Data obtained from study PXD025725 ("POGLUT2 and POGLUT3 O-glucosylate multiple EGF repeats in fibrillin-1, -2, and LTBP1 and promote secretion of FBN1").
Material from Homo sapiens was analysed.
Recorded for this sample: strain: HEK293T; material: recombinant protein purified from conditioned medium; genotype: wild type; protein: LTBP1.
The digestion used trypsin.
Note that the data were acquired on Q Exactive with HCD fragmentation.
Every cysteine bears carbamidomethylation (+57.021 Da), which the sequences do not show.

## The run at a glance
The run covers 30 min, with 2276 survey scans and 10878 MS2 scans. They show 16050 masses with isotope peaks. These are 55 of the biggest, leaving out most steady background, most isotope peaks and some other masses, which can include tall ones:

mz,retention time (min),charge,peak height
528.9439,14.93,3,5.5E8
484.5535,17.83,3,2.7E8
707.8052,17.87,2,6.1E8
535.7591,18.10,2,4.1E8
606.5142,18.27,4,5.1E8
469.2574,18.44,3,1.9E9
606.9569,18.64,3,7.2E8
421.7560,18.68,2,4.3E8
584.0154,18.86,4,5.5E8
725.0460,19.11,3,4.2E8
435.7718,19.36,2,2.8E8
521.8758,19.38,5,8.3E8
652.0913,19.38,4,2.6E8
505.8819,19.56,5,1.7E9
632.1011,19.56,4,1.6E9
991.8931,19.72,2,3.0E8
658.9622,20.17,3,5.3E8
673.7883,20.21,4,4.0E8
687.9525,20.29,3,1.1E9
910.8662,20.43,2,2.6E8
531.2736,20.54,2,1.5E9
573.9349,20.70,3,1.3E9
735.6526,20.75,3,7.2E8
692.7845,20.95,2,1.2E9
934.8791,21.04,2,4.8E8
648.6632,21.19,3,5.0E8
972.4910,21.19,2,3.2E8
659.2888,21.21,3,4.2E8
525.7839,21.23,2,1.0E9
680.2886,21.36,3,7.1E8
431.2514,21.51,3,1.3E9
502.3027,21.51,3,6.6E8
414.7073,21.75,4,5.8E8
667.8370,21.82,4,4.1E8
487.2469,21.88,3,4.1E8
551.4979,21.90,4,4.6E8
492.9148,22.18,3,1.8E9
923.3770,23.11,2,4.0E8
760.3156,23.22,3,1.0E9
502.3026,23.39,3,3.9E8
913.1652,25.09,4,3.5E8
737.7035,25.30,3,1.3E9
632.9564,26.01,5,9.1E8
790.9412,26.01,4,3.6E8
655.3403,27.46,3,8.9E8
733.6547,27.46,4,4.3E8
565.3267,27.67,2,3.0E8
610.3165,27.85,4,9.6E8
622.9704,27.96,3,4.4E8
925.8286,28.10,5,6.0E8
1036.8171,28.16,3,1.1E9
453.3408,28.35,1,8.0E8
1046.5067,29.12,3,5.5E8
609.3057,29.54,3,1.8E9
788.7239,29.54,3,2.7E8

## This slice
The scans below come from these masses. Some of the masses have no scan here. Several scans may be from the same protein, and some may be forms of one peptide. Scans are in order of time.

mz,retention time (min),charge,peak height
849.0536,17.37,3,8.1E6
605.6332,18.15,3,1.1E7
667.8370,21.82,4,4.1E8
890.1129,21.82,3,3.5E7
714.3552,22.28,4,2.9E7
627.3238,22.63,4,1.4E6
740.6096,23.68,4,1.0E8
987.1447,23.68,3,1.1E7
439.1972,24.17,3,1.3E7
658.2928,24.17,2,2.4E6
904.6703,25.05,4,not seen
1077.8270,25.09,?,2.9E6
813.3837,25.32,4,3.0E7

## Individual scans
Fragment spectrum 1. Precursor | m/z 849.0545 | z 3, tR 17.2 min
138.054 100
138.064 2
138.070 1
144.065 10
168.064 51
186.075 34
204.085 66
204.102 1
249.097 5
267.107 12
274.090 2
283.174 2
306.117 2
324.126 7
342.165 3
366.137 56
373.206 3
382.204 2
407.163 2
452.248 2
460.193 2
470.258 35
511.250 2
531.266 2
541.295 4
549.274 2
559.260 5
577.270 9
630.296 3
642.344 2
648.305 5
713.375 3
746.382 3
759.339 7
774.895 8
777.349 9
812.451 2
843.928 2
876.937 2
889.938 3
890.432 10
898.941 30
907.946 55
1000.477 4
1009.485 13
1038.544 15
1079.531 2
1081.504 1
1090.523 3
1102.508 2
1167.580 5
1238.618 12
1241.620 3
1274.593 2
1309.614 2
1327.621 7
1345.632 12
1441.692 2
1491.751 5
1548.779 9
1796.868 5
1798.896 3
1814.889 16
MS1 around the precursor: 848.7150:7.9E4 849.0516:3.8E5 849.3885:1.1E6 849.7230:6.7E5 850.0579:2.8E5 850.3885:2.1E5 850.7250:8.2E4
Matched peaks: 138.054 (ox HexNAc fragment) | 144.065 (ox HexNAc fragment) | 168.064 (ox HexNAc-2H2O) | 186.075 (ox HexNAc-H2O) | 204.085 (ox HexNAc) | 249.097 (b2-H2O) | 267.107 (b2) | 306.117 (b3-H2O) | 324.126 (b3) | 366.137 (ox HexHexNAc) | 373.206 (y3) | 452.248 (y4-H2O) | 460.193 (b5-H2O) | 470.258 (y4) | 541.295 (y5) | 549.274 (a6) | 559.260 (b6-H2O) | 577.270 (b6) | 630.296 (b7-H2O) | 642.344 (y6) | 648.305 (b7) | 713.375 (y7) | 746.382 (y15^2+) | 759.339 (b8-H2O) | 774.895 (y16^2+) | 777.349 (b8) | 812.451 (y8) | 907.946 (Y0^2+) | 1009.485 (Y1^2+) | 1038.544 (y10) | 1102.508 (b11) | 1167.580 (y11) | 1238.618 (y12) | 1274.593 (b13) | 1327.621 (b14-H2O) | 1345.632 (b14) | 1491.751 (y15) | 1548.779 (y16) | 1814.889 (Y0)
Proposed peptides:
#1 EHGPGVAEPEVAT(O-HexNAc2Hex2)APPEK [0.90]

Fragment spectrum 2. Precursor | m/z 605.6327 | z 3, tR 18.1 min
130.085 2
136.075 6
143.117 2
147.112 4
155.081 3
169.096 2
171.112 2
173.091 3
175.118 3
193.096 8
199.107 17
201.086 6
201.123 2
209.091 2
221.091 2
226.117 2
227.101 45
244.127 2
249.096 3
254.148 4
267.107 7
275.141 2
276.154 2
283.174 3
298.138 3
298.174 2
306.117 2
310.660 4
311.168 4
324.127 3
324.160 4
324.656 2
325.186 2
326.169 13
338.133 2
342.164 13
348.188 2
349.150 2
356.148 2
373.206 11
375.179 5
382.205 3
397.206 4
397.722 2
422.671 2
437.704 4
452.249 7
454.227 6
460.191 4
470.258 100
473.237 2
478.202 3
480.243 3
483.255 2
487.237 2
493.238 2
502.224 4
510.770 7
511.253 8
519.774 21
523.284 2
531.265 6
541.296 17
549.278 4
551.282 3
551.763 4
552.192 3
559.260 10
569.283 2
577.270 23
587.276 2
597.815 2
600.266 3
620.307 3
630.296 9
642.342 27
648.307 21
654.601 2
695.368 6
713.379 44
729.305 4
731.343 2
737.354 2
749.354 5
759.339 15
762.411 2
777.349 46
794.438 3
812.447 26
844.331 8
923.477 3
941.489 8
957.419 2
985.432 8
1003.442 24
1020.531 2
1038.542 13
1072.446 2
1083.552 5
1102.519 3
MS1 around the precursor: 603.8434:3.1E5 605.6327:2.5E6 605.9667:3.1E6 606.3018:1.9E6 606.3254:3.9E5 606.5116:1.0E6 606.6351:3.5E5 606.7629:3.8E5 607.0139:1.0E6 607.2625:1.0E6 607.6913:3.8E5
Matched peaks: 130.085 (y1-NH3) | 143.117 (int. VA-CO) | 147.112 (y1) | 155.081 (int. GP) | 169.096 (int. AP) | 171.112 (int. VA) | 173.091 (int. AT) | 199.107 (int. EP-CO) | 201.086 (int. AE) | 209.091 (int. EP-H2O) | 226.117 (int. ATA-H2O) | 227.101 (int. EP) | 244.127 (int. ATA) | 249.096 (b2-H2O) | 254.148 (int. PGV) | 267.107 (b2) | 276.154 (y2) | 298.138 (int. AEP) | 306.117 (b3-H2O) | 311.168 (int. GPGV) | 324.127 (b3) | 324.656 (b7^2+) | 325.186 (int. PGVA) | 326.169 (int. PEV) | 348.188 (y7-H2O^2+) | 373.206 (y3) | 397.206 (int. VAEP) | 397.722 (y8-H2O^2+) | 437.704 (b9^2+) | 452.249 (y4-H2O) | 454.227 (int. PGVAE) | 460.191 (b5-H2O) | 470.258 (y4) | 478.202 (b5) | 502.224 (b10^2+) | 510.770 (y10-H2O^2+) | 519.774 (y10^2+) | 523.284 (y5-H2O) | 541.296 (y5) | 549.278 (a6) | 551.282 (int. PGVAEP) | 551.763 (b11^2+) | 559.260 (b6-H2O) | 577.270 (b6) | 587.276 (b12^2+) | 620.307 (a7) | 630.296 (b7-H2O) | 642.342 (y6) | 648.307 (b7) | 695.368 (y7-H2O) | 713.379 (y7) | 749.354 (a8) | 759.339 (b8-H2O) | 777.349 (b8) | 794.438 (y8-H2O) | 812.447 (y8) | 923.477 (y9-H2O) | 941.489 (y9) | 985.432 (b10-H2O) | 1003.442 (b10) | 1020.531 (y10-H2O) | 1038.542 (y10) | 1102.519 (b11)
Proposed peptides:
#1 EHGPGVAEPEVATAPPEK [0.99]

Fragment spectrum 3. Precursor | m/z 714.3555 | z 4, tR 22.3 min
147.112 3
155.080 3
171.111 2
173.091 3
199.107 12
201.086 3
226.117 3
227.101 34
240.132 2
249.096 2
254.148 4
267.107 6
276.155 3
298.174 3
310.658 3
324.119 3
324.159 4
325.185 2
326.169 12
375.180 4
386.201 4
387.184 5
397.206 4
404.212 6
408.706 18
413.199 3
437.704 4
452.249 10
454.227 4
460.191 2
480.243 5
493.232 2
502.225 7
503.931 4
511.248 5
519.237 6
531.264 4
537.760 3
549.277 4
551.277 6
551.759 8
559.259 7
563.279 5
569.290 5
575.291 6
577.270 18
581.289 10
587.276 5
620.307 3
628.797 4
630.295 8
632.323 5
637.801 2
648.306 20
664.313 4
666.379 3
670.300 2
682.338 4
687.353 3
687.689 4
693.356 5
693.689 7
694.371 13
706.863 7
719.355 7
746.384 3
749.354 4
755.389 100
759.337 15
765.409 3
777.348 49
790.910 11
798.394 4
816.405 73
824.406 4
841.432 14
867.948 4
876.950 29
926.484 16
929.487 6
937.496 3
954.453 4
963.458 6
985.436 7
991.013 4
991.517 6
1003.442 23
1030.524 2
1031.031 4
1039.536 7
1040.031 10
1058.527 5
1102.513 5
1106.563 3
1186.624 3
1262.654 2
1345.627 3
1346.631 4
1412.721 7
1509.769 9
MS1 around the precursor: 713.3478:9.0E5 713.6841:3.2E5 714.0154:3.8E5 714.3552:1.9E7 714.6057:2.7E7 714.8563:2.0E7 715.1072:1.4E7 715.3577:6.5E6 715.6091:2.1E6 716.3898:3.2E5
Compared with scan 2, the neutral mass is about 1039.52 Da heavier. Recurring here: that scan's b9^2+, b10, b10^2+, b11, b11^2+, b12^2+, y1 and y2. Moved by the same mass, divided by the ion's charge: scan 2's y3 to 1412.721 (y12 here), y4 to 1509.769 (y13 here), y10^2+ to 1039.536 (y19^2+ here).
Matched peaks: 147.112 (y1) | 155.080 (int. GP) | 171.111 (int. VA) | 173.091 (int. AT) | 199.107 (int. EP-CO) | 201.086 (int. AE) | 227.101 (int. EP) | 249.096 (b2-H2O) | 254.148 (int. PGV) | 267.107 (b2) | 276.155 (y2) | 298.174 (int. IPS) | 325.185 (int. PGVA) | 326.169 (int. PEV) | 386.201 (y3-H2O) | 387.184 (y3-NH3) | 397.206 (int. VAEP) | 404.212 (y3) | 408.706 (y7^2+) | 413.199 (int. PSLD) | 437.704 (b9^2+) | 452.249 (int. PPEK) | 454.227 (int. PGVAE) | 460.191 (b5-H2O) | 502.225 (b10^2+) | 503.931 (y13^3+) | 519.237 (y4) | 549.277 (a6) | 551.277 (int. PGVAEP) | 551.759 (b11^2+) | 559.259 (b6-H2O) | 569.290 (int. PEVATA) | 577.270 (b6) | 581.289 (int. PPEKE) | 587.276 (b12^2+) | 628.797 (b13-H2O^2+) | 630.295 (b7-H2O) | 632.323 (y5) | 637.801 (b13^2+) | 648.306 (b7) | 664.313 (b14-H2O^2+) | 670.300 (int. PSLDQE) | 693.356 (y19^3+) | 693.689 (y19^3+ isotope) | 694.371 (int. PPEKEI) | 706.863 (y12^2+) | 719.355 (y6) | 746.384 (y13-H2O^2+) | 749.354 (a8) | 755.389 (y13^2+) | 759.337 (b8-H2O) | 777.348 (b8) | 790.910 (y14^2+) | 798.394 (y7-H2O) | 816.405 (y7) | 841.432 (y15^2+) | 867.948 (y16-H2O^2+) | 876.950 (y16^2+) | 926.484 (y17^2+) | 929.487 (y8) | 954.453 (b19-H2O^2+) | 963.458 (b19^2+) | 985.436 (b10-H2O) | 991.013 (y18^2+) | 991.517 (y18^2+ isotope) | 1003.442 (b10) | 1030.524 (y19-H2O^2+) | 1031.031 (y19-H2O^2+ isotope) | 1039.536 (y19^2+) | 1040.031 (y19^2+ isotope) | 1058.527 (y9) | 1102.513 (b11) | 1186.624 (y10) | 1345.627 (b14) | 1346.631 (b14 isotope) | 1412.721 (y12) | 1509.769 (y13)
Proposed peptides:
#1 EHGPGVAEPEVATAPPEKEIPSLDQEK [0.99]

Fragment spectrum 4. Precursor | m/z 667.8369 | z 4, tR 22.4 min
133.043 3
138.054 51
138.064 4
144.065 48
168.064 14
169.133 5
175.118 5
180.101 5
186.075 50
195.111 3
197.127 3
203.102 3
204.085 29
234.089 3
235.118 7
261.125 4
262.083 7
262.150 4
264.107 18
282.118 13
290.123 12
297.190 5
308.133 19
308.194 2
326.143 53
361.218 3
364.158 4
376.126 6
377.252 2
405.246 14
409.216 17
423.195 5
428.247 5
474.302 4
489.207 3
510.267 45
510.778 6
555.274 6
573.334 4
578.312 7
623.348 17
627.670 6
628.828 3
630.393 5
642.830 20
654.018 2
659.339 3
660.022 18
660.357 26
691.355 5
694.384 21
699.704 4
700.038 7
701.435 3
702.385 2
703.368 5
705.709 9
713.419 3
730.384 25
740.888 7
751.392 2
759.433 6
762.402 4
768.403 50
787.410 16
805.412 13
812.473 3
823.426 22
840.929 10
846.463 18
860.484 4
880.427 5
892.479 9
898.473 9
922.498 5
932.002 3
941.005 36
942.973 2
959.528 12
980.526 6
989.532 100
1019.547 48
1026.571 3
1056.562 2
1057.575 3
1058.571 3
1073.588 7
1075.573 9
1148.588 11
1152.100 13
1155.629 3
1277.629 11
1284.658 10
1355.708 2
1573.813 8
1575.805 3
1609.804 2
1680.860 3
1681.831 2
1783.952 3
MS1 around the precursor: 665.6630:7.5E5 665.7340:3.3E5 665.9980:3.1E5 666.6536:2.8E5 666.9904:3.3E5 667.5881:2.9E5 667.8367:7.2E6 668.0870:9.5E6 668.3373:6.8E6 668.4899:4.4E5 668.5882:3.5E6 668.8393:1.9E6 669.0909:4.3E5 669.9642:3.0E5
Matched peaks: 138.054 (ox HexNAc fragment) | 144.065 (ox HexNAc fragment) | 168.064 (ox HexNAc-2H2O) | 169.133 (int. PV-CO) | 175.118 (y1) | 186.075 (ox HexNAc-H2O) | 195.111 (int. PP) | 197.127 (int. PV) | 204.085 (ox HexNAc) | 235.118 (int. HP) | 262.150 (y2) | 297.190 (int. PAK) | 308.133 (b3-H2O) | 308.194 (int. PPL) | 326.143 (b3) | 405.246 (int. PPPL) | 409.216 (y3) | 423.195 (b4) | 510.267 (y4) | 555.274 (int. PAKEE) | 573.334 (int. PPPLPA) | 578.312 (b11^2+) | 623.348 (y5) | 627.670 (y17^3+) | 642.830 (b12^2+) | 660.022 (y18^3+) | 660.357 (y18^3+ isotope) | 691.355 (b13^2+) | 694.384 (y6) | 702.385 (a7) | 703.368 (y12^2+) | 705.709 (y19^3+) | 730.384 (b7) | 740.888 (b14^2+) | 768.403 (Y0^3+) | 787.410 (y14^2+) | 805.412 (b15^2+) | 823.426 (y7) | 840.929 (b16^2+) | 892.479 (y16^2+) | 898.473 (b9) | 922.498 (y8) | 932.002 (y17-H2O^2+) | 941.005 (y17^2+) | 980.526 (y18-H2O^2+) | 989.532 (y18^2+) | 1019.547 (y9) | 1026.571 (b10) | 1148.588 (y10) | 1152.100 (Y0^2+) | 1277.629 (y11) | 1284.658 (b12) | 1573.813 (y14) | 1609.804 (b15) | 1680.860 (b16) | 1783.952 (y16)
Proposed peptides:
#1 STHPPPLPAKEEPVEALTFSR with O-linked sugar of composition HexNAc1Hex1 (+365.132 Da); the site is not settled [0.90]

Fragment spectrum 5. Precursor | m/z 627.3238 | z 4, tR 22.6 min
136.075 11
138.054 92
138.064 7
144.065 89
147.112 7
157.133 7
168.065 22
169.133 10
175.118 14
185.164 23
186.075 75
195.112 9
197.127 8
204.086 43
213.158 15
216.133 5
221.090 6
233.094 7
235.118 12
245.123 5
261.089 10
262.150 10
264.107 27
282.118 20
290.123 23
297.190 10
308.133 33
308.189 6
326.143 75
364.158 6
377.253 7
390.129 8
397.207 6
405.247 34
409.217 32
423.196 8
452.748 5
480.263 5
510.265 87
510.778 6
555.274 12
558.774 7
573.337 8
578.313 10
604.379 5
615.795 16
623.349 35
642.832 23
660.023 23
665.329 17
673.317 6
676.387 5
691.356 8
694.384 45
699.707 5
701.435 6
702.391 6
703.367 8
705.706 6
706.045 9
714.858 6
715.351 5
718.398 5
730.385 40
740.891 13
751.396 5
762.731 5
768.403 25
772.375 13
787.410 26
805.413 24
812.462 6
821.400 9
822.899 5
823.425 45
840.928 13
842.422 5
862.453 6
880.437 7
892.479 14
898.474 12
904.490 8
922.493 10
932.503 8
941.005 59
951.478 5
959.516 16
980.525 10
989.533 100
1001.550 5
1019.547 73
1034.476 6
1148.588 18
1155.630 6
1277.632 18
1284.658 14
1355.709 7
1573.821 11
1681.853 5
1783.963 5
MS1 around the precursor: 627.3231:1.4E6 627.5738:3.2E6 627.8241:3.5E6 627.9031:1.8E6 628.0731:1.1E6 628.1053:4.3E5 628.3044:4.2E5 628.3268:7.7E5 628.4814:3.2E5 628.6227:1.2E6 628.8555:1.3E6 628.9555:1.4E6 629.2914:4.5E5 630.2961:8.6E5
Matched peaks: 138.054 (ox HexNAc fragment) | 144.065 (ox HexNAc fragment) | 168.065 (ox HexNAc-2H2O) | 169.133 (int. PV-CO) | 175.118 (y1) | 186.075 (ox HexNAc-H2O) | 195.112 (int. PP) | 197.127 (int. PV) | 204.086 (ox HexNAc) | 235.118 (int. HP) | 245.123 (y2-NH3) | 262.150 (y2) | 297.190 (int. PAK) | 308.133 (b3-H2O) | 326.143 (b3) | 397.207 (int. PVEA) | 405.247 (int. PPPL) | 409.217 (y3) | 423.196 (b4) | 452.748 (y8-H2O^2+) | 510.265 (y4) | 555.274 (int. PAKEE) | 573.337 (int. PPPLPA) | 578.313 (b11^2+) | 604.379 (int. PPLPAK) | 623.349 (y5) | 642.832 (b12^2+) | 660.023 (y18^3+) | 691.356 (b13^2+) | 694.384 (y6) | 702.391 (a7) | 703.367 (y12^2+) | 705.706 (y19^3+) | 706.045 (y19^3+ isotope) | 730.385 (b7) | 740.891 (b14^2+) | 768.403 (Y0^3+) | 787.410 (y14^2+) | 805.413 (b15^2+) | 823.425 (y7) | 840.928 (b16^2+) | 892.479 (y16^2+) | 898.474 (b9) | 904.490 (y8-H2O) | 922.493 (y8) | 932.503 (y17-NH3^2+) | 941.005 (y17^2+) | 980.525 (y18-H2O^2+) | 989.533 (y18^2+) | 1019.547 (y9) | 1148.588 (y10) | 1277.632 (y11) | 1284.658 (b12) | 1573.821 (y14) | 1783.963 (y16)
Proposed peptides:
#1 STHPPPLPAKEEPVEALTFSR with O-linked sugar of composition HexNAc1 (+203.079 Da) (unlocalised) [0.90]

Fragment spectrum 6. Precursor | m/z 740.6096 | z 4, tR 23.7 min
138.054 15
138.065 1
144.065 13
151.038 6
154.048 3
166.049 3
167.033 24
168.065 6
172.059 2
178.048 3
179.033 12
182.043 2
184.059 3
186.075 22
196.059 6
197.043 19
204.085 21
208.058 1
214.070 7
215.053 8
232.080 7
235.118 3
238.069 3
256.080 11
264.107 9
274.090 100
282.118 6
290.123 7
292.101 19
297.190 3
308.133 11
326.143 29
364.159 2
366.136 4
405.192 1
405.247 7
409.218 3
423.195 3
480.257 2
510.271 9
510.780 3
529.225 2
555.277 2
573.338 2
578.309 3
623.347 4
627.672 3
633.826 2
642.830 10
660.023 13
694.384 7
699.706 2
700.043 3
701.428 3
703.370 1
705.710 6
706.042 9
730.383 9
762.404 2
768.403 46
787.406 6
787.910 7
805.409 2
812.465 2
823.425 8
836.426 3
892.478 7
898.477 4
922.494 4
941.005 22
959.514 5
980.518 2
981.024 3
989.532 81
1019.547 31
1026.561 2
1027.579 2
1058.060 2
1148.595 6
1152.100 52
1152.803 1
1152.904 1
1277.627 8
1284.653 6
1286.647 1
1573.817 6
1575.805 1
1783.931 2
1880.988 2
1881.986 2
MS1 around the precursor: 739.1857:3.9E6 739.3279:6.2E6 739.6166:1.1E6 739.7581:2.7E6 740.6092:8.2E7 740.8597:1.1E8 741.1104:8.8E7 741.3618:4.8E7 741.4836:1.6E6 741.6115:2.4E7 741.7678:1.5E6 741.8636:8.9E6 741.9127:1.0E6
Matched peaks: 138.054 (ox HexNAc fragment) | 144.065 (ox HexNAc fragment) | 168.065 (ox HexNAc-2H2O) | 186.075 (ox HexNAc-H2O) | 204.085 (ox HexNAc) | 235.118 (int. HP) | 274.090 (ox NeuAc-H2O) | 292.101 (ox NeuAc) | 297.190 (int. PAK) | 308.133 (b3-H2O) | 326.143 (b3) | 366.136 (ox HexHexNAc) | 405.247 (int. PPPL) | 409.218 (y3) | 423.195 (b4) | 555.277 (int. PAKEE) | 573.338 (int. PPPLPA) | 578.309 (b11^2+) | 623.347 (y5) | 627.672 (y17^3+) | 633.826 (b12-H2O^2+) | 642.830 (b12^2+) | 660.023 (y18^3+) | 694.384 (y6) | 703.370 (y12^2+) | 705.710 (y19^3+) | 706.042 (y19^3+ isotope) | 730.383 (b7) | 768.403 (Y0^3+) | 787.406 (y14^2+) | 787.910 (y14^2+ isotope) | 805.409 (b15^2+) | 823.425 (y7) | 892.478 (y16^2+) | 898.477 (b9) | 922.494 (y8) | 941.005 (y17^2+) | 980.518 (y18-H2O^2+) | 981.024 (y18-NH3^2+) | 989.532 (y18^2+) | 1019.547 (y9) | 1026.561 (b10) | 1058.060 (y19^2+) | 1148.595 (y10) | 1152.100 (Y0^2+) | 1277.627 (y11) | 1284.653 (b12) | 1573.817 (y14) | 1783.931 (y16) | 1880.988 (y17) | 1881.986 (y17 isotope)
Proposed peptides:
#1 STHPPPLPAKEEPVEALTFSR and O-linked sugar of composition HexNAc1Hex1NeuAc1 (+656.228 Da), position not fixed by the fragments [0.90]

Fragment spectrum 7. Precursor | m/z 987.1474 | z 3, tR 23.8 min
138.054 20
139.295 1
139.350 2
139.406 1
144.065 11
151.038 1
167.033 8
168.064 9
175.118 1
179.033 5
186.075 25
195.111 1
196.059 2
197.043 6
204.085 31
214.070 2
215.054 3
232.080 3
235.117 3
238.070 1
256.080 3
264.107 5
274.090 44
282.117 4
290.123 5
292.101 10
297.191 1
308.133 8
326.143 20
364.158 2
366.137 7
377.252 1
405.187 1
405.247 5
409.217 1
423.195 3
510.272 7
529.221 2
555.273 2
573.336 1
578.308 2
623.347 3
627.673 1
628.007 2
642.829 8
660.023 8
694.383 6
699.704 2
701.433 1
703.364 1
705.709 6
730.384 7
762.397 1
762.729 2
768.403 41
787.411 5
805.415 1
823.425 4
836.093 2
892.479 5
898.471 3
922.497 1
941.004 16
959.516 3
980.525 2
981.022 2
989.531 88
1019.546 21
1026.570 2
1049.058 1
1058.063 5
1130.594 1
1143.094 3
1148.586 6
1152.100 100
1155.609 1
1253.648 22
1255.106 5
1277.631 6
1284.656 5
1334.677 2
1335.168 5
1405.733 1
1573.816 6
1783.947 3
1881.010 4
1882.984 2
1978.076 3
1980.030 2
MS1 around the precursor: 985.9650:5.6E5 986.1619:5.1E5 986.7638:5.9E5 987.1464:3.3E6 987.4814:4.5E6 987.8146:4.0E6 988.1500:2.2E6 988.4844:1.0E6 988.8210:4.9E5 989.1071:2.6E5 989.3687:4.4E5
Matched peaks: 138.054 (ox HexNAc fragment) | 144.065 (ox HexNAc fragment) | 168.064 (ox HexNAc-2H2O) | 175.118 (y1) | 186.075 (ox HexNAc-H2O) | 195.111 (int. PP) | 204.085 (ox HexNAc) | 235.117 (int. HP) | 274.090 (ox NeuAc-H2O) | 292.101 (ox NeuAc) | 297.191 (int. PAK) | 308.133 (b3-H2O) | 326.143 (b3) | 366.137 (ox HexHexNAc) | 405.187 (b4-H2O) | 405.247 (int. PPPL) | 409.217 (y3) | 423.195 (b4) | 555.273 (int. PAKEE) | 573.336 (int. PPPLPA) | 578.308 (b11^2+) | 623.347 (y5) | 642.829 (b12^2+) | 660.023 (y18^3+) | 694.383 (y6) | 703.364 (y12^2+) | 705.709 (y19^3+) | 730.384 (b7) | 768.403 (Y0^3+) | 787.411 (y14^2+) | 805.415 (b15^2+) | 823.425 (y7) | 836.093 (Y1^3+) | 892.479 (y16^2+) | 898.471 (b9) | 922.497 (y8) | 941.004 (y17^2+) | 980.525 (y18-H2O^2+) | 981.022 (y18-NH3^2+) | 989.531 (y18^2+) | 1019.546 (y9) | 1026.570 (b10) | 1049.058 (y19-H2O^2+) | 1058.063 (y19^2+) | 1148.586 (y10) | 1152.100 (Y0^2+) | 1155.609 (b11) | 1253.648 (Y1^2+) | 1277.631 (y11) | 1284.656 (b12) | 1405.733 (y12) | 1573.816 (y14) | 1783.947 (y16) | 1881.010 (y17)
Proposed peptides:
#1 STHPPPLPAKEEPVEALTFSR with O-linked sugar of composition HexNAc1Hex1NeuAc1 (+656.228 Da); the site is not settled [0.90]

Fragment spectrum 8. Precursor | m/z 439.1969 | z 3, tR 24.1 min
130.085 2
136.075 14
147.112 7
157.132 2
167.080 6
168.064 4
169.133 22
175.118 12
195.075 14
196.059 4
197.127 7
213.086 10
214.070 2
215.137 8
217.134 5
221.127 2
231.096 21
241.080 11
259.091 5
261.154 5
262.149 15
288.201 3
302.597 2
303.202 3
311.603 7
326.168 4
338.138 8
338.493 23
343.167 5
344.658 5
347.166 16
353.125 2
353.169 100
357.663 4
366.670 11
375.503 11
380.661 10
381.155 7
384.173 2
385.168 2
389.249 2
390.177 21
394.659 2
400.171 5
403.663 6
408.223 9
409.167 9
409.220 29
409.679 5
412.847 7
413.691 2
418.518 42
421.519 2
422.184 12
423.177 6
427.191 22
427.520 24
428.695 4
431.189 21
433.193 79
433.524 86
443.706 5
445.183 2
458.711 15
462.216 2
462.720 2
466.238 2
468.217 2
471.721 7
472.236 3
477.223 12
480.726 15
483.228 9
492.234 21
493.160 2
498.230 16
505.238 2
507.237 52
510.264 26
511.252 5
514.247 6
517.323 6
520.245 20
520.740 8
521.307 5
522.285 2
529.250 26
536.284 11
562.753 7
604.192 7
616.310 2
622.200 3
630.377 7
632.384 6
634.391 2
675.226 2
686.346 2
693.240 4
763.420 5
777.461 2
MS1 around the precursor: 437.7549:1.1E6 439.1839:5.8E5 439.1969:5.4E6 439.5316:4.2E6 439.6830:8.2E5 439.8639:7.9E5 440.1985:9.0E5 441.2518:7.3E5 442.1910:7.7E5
Matched peaks: 175.118 (y1) | 231.096 (a2) | 241.080 (b2-H2O) | 259.091 (b2) | 262.149 (y2) | 326.168 (int. EPV) | 353.169 (y9^3+) | 409.220 (y3) | 422.184 (y7-H2O^2+) | 431.189 (y7^2+) | 433.193 (prec-H2O^3+) | 433.524 (prec-NH3^3+) | 471.721 (y8-H2O^2+) | 480.726 (y8^2+) | 493.160 (int. EPVE(ca)) | 510.264 (y4) | 520.245 (y9-H2O^2+) | 520.740 (y9-NH3^2+) | 529.250 (y9^2+) | 604.192 (b5-H2O) | 622.200 (b5) | 675.226 (b6-H2O) | 693.240 (b6)
Proposed peptides:
#1 EEPVEALTFSR, carrying a calcium ion in place of two protons (+37.947 Da) at an undetermined site [0.90]

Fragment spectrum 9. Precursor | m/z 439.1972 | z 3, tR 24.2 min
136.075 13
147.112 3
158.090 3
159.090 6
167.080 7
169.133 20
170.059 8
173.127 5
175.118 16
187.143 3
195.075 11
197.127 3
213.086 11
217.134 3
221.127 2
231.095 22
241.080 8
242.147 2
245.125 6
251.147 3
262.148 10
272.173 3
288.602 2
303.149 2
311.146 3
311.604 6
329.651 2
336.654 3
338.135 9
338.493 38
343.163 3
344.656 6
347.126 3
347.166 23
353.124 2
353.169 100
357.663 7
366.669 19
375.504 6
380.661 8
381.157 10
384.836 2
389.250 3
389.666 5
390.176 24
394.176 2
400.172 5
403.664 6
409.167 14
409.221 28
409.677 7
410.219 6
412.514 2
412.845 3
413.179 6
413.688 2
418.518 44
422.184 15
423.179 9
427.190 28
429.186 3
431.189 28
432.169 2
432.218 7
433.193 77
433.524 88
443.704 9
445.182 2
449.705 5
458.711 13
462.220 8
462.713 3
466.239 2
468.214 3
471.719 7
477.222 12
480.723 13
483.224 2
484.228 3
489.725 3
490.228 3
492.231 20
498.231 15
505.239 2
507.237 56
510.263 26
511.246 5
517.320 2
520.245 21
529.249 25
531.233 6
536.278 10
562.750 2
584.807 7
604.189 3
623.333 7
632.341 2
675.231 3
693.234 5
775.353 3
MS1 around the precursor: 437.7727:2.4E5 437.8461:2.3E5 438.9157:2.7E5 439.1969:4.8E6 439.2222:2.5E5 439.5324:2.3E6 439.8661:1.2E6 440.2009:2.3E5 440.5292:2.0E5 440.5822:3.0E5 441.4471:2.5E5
The same precursor as scan 8 and at about the same time. Shared peaks include scan 8's y1, y2, y3, y4, y7^2+, y8^2+, y9^2+ and y9^3+.
Matched peaks: 158.090 (y1-NH3) | 175.118 (y1) | 231.095 (a2) | 241.080 (b2-H2O) | 245.125 (y2-NH3) | 262.148 (y2) | 338.135 (b3-H2O) | 353.169 (y9^3+) | 409.221 (y3) | 422.184 (y7-H2O^2+) | 431.189 (y7^2+) | 433.193 (prec-H2O^3+) | 433.524 (prec-NH3^3+) | 471.719 (y8-H2O^2+) | 480.723 (y8^2+) | 510.263 (y4) | 520.245 (y9-H2O^2+) | 529.249 (y9^2+) | 604.189 (b5-H2O) | 675.231 (b6-H2O) | 693.234 (b6)
Proposed peptides:
#1 EEPVEALTFSR, carrying a calcium ion in place of two protons (+37.947 Da) at an undetermined site [0.90]

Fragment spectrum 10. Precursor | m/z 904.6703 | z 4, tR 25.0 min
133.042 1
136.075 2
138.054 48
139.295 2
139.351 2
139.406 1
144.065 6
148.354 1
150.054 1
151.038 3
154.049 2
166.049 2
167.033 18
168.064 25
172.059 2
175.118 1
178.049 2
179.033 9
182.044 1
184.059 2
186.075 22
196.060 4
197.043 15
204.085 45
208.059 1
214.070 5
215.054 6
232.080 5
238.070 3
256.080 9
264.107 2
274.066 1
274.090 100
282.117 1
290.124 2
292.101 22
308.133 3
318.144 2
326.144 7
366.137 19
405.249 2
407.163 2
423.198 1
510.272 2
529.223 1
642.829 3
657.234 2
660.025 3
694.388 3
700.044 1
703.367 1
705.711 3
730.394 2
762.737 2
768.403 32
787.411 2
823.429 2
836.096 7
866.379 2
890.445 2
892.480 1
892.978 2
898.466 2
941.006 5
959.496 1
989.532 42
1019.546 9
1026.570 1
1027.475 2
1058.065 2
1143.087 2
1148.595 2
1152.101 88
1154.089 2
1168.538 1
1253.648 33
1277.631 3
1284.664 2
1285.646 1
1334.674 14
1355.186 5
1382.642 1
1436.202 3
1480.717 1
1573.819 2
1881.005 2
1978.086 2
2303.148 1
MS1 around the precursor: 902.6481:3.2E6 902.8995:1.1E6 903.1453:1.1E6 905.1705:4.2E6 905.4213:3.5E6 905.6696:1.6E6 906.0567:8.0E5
Matched peaks: 138.054 (ox HexNAc fragment) | 144.065 (ox HexNAc fragment) | 168.064 (ox HexNAc-2H2O) | 175.118 (y1) | 186.075 (ox HexNAc-H2O) | 204.085 (ox HexNAc) | 274.090 (ox NeuAc-H2O) | 292.101 (ox NeuAc) | 308.133 (b3-H2O) | 326.144 (b3) | 366.137 (ox HexHexNAc) | 405.249 (int. PPPL) | 423.198 (b4) | 642.829 (b12^2+) | 657.234 (ox HexHexNAcNeuAc) | 660.025 (y18^3+) | 694.388 (y6) | 703.367 (y12^2+) | 705.711 (y19^3+) | 730.394 (b7) | 768.403 (Y0^3+) | 787.411 (y14^2+) | 823.429 (y7) | 836.096 (Y1^3+) | 892.480 (y16^2+) | 892.978 (y16^2+ isotope) | 898.466 (b9) | 941.006 (y17^2+) | 989.532 (y18^2+) | 1019.546 (y9) | 1026.570 (b10) | 1058.065 (y19^2+) | 1148.595 (y10) | 1152.101 (Y0^2+) | 1253.648 (Y1^2+) | 1277.631 (y11) | 1284.664 (b12) | 1573.819 (y14) | 1881.005 (y17)
Proposed peptides:
#1 STHPPPLPAKEEPVEALTFSR plus O-linked sugar of composition HexNAc2Hex2NeuAc2 (+1312.455 Da), site not determined [0.90]

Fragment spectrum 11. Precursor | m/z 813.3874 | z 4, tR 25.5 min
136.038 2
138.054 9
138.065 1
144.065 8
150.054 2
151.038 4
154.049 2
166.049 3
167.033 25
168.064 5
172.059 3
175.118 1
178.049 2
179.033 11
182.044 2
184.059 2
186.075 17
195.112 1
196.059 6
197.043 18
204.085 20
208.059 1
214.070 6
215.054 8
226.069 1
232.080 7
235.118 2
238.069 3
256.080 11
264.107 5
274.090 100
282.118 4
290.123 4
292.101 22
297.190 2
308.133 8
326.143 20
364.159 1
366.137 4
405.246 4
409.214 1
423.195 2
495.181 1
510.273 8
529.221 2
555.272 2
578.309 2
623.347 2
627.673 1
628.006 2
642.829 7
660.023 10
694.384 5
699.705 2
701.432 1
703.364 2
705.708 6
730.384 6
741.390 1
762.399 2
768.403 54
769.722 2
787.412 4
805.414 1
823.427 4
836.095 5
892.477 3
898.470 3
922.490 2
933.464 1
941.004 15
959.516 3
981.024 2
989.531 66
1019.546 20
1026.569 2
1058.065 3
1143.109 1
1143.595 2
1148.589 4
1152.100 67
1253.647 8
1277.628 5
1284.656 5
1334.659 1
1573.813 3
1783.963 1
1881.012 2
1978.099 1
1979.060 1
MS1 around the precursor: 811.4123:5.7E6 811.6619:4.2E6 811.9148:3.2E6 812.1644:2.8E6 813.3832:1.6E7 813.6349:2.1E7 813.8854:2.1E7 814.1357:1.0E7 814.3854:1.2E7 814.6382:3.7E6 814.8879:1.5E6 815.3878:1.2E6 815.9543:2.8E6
Matched peaks: 138.054 (ox HexNAc fragment) | 144.065 (ox HexNAc fragment) | 168.064 (ox HexNAc-2H2O) | 175.118 (y1) | 186.075 (ox HexNAc-H2O) | 195.112 (int. PP) | 204.085 (ox HexNAc) | 235.118 (int. HP) | 274.090 (ox NeuAc-H2O) | 292.101 (ox NeuAc) | 297.190 (int. PAK) | 308.133 (b3-H2O) | 326.143 (b3) | 366.137 (ox HexHexNAc) | 405.246 (int. PPPL) | 409.214 (y3) | 423.195 (b4) | 555.272 (int. PAKEE) | 578.309 (b11^2+) | 623.347 (y5) | 627.673 (y17^3+) | 628.006 (y17^3+ isotope) | 642.829 (b12^2+) | 660.023 (y18^3+) | 694.384 (y6) | 703.364 (y12^2+) | 705.708 (y19^3+) | 730.384 (b7) | 768.403 (Y0^3+) | 787.412 (y14^2+) | 805.414 (b15^2+) | 823.427 (y7) | 836.095 (Y1^3+) | 892.477 (y16^2+) | 898.470 (b9) | 922.490 (y8) | 941.004 (y17^2+) | 981.024 (y18-NH3^2+) | 989.531 (y18^2+) | 1019.546 (y9) | 1026.569 (b10) | 1058.065 (y19^2+) | 1148.589 (y10) | 1152.100 (Y0^2+) | 1253.647 (Y1^2+) | 1277.628 (y11) | 1284.656 (b12) | 1573.813 (y14) | 1783.963 (y16) | 1881.012 (y17)
Proposed peptides:
#1 STHPPPLPAKEEPVEALTFSR with O-linked sugar of composition HexNAc1Hex1NeuAc2 (+947.323 Da); the site is not settled [0.90]

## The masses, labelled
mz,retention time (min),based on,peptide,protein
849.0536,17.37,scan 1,EHGPGVAEPEVAT(O-HexNAc2Hex2)APPEK,LTBP1
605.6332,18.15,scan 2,EHGPGVAEPEVATAPPEK,LTBP1
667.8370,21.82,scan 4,STHPPPLPAKEEPVEALTFSR + O-linked sugar of composition HexNAc1Hex1 (+365.132 Da) (site open),LTBP1
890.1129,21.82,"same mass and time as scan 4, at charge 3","STHPPPLPAKEEPVEALTFSR, carrying O-linked sugar of composition HexNAc1Hex1 (+365.132 Da) at an undetermined site",LTBP1
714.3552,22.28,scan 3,EHGPGVAEPEVATAPPEKEIPSLDQEK,LTBP1
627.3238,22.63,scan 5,"STHPPPLPAKEEPVEALTFSR plus O-linked sugar of composition HexNAc1 (+203.079 Da), site not determined",LTBP1
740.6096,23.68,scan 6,"STHPPPLPAKEEPVEALTFSR plus O-linked sugar of composition HexNAc1Hex1NeuAc1 (+656.228 Da), site not determined",LTBP1
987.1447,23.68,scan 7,STHPPPLPAKEEPVEALTFSR + O-linked sugar of composition HexNAc1Hex1NeuAc1 (+656.228 Da) (site open),LTBP1
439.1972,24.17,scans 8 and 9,"EEPVEALTFSR plus a calcium ion in place of two protons (+37.947 Da), site not determined",LTBP1
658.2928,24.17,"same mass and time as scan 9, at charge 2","EEPVEALTFSR plus a calcium ion in place of two protons (+37.947 Da), site not determined",LTBP1
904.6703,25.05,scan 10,"STHPPPLPAKEEPVEALTFSR, carrying O-linked sugar of composition HexNAc2Hex2NeuAc2 (+1312.455 Da) at an undetermined site",LTBP1
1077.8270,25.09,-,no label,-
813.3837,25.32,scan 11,"STHPPPLPAKEEPVEALTFSR and O-linked sugar of composition HexNAc1Hex1NeuAc2 (+947.323 Da), position not fixed by the fragments",LTBP1

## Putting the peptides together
- Scans 1, 2, 3, 4, 5, 6, 7, 8, 9, 10 and 11: 4 peptides of Latent-transforming growth factor beta-binding protein 1 (LTBP1, Q14766). These scans cover residues 768-815 of its 1721 residues.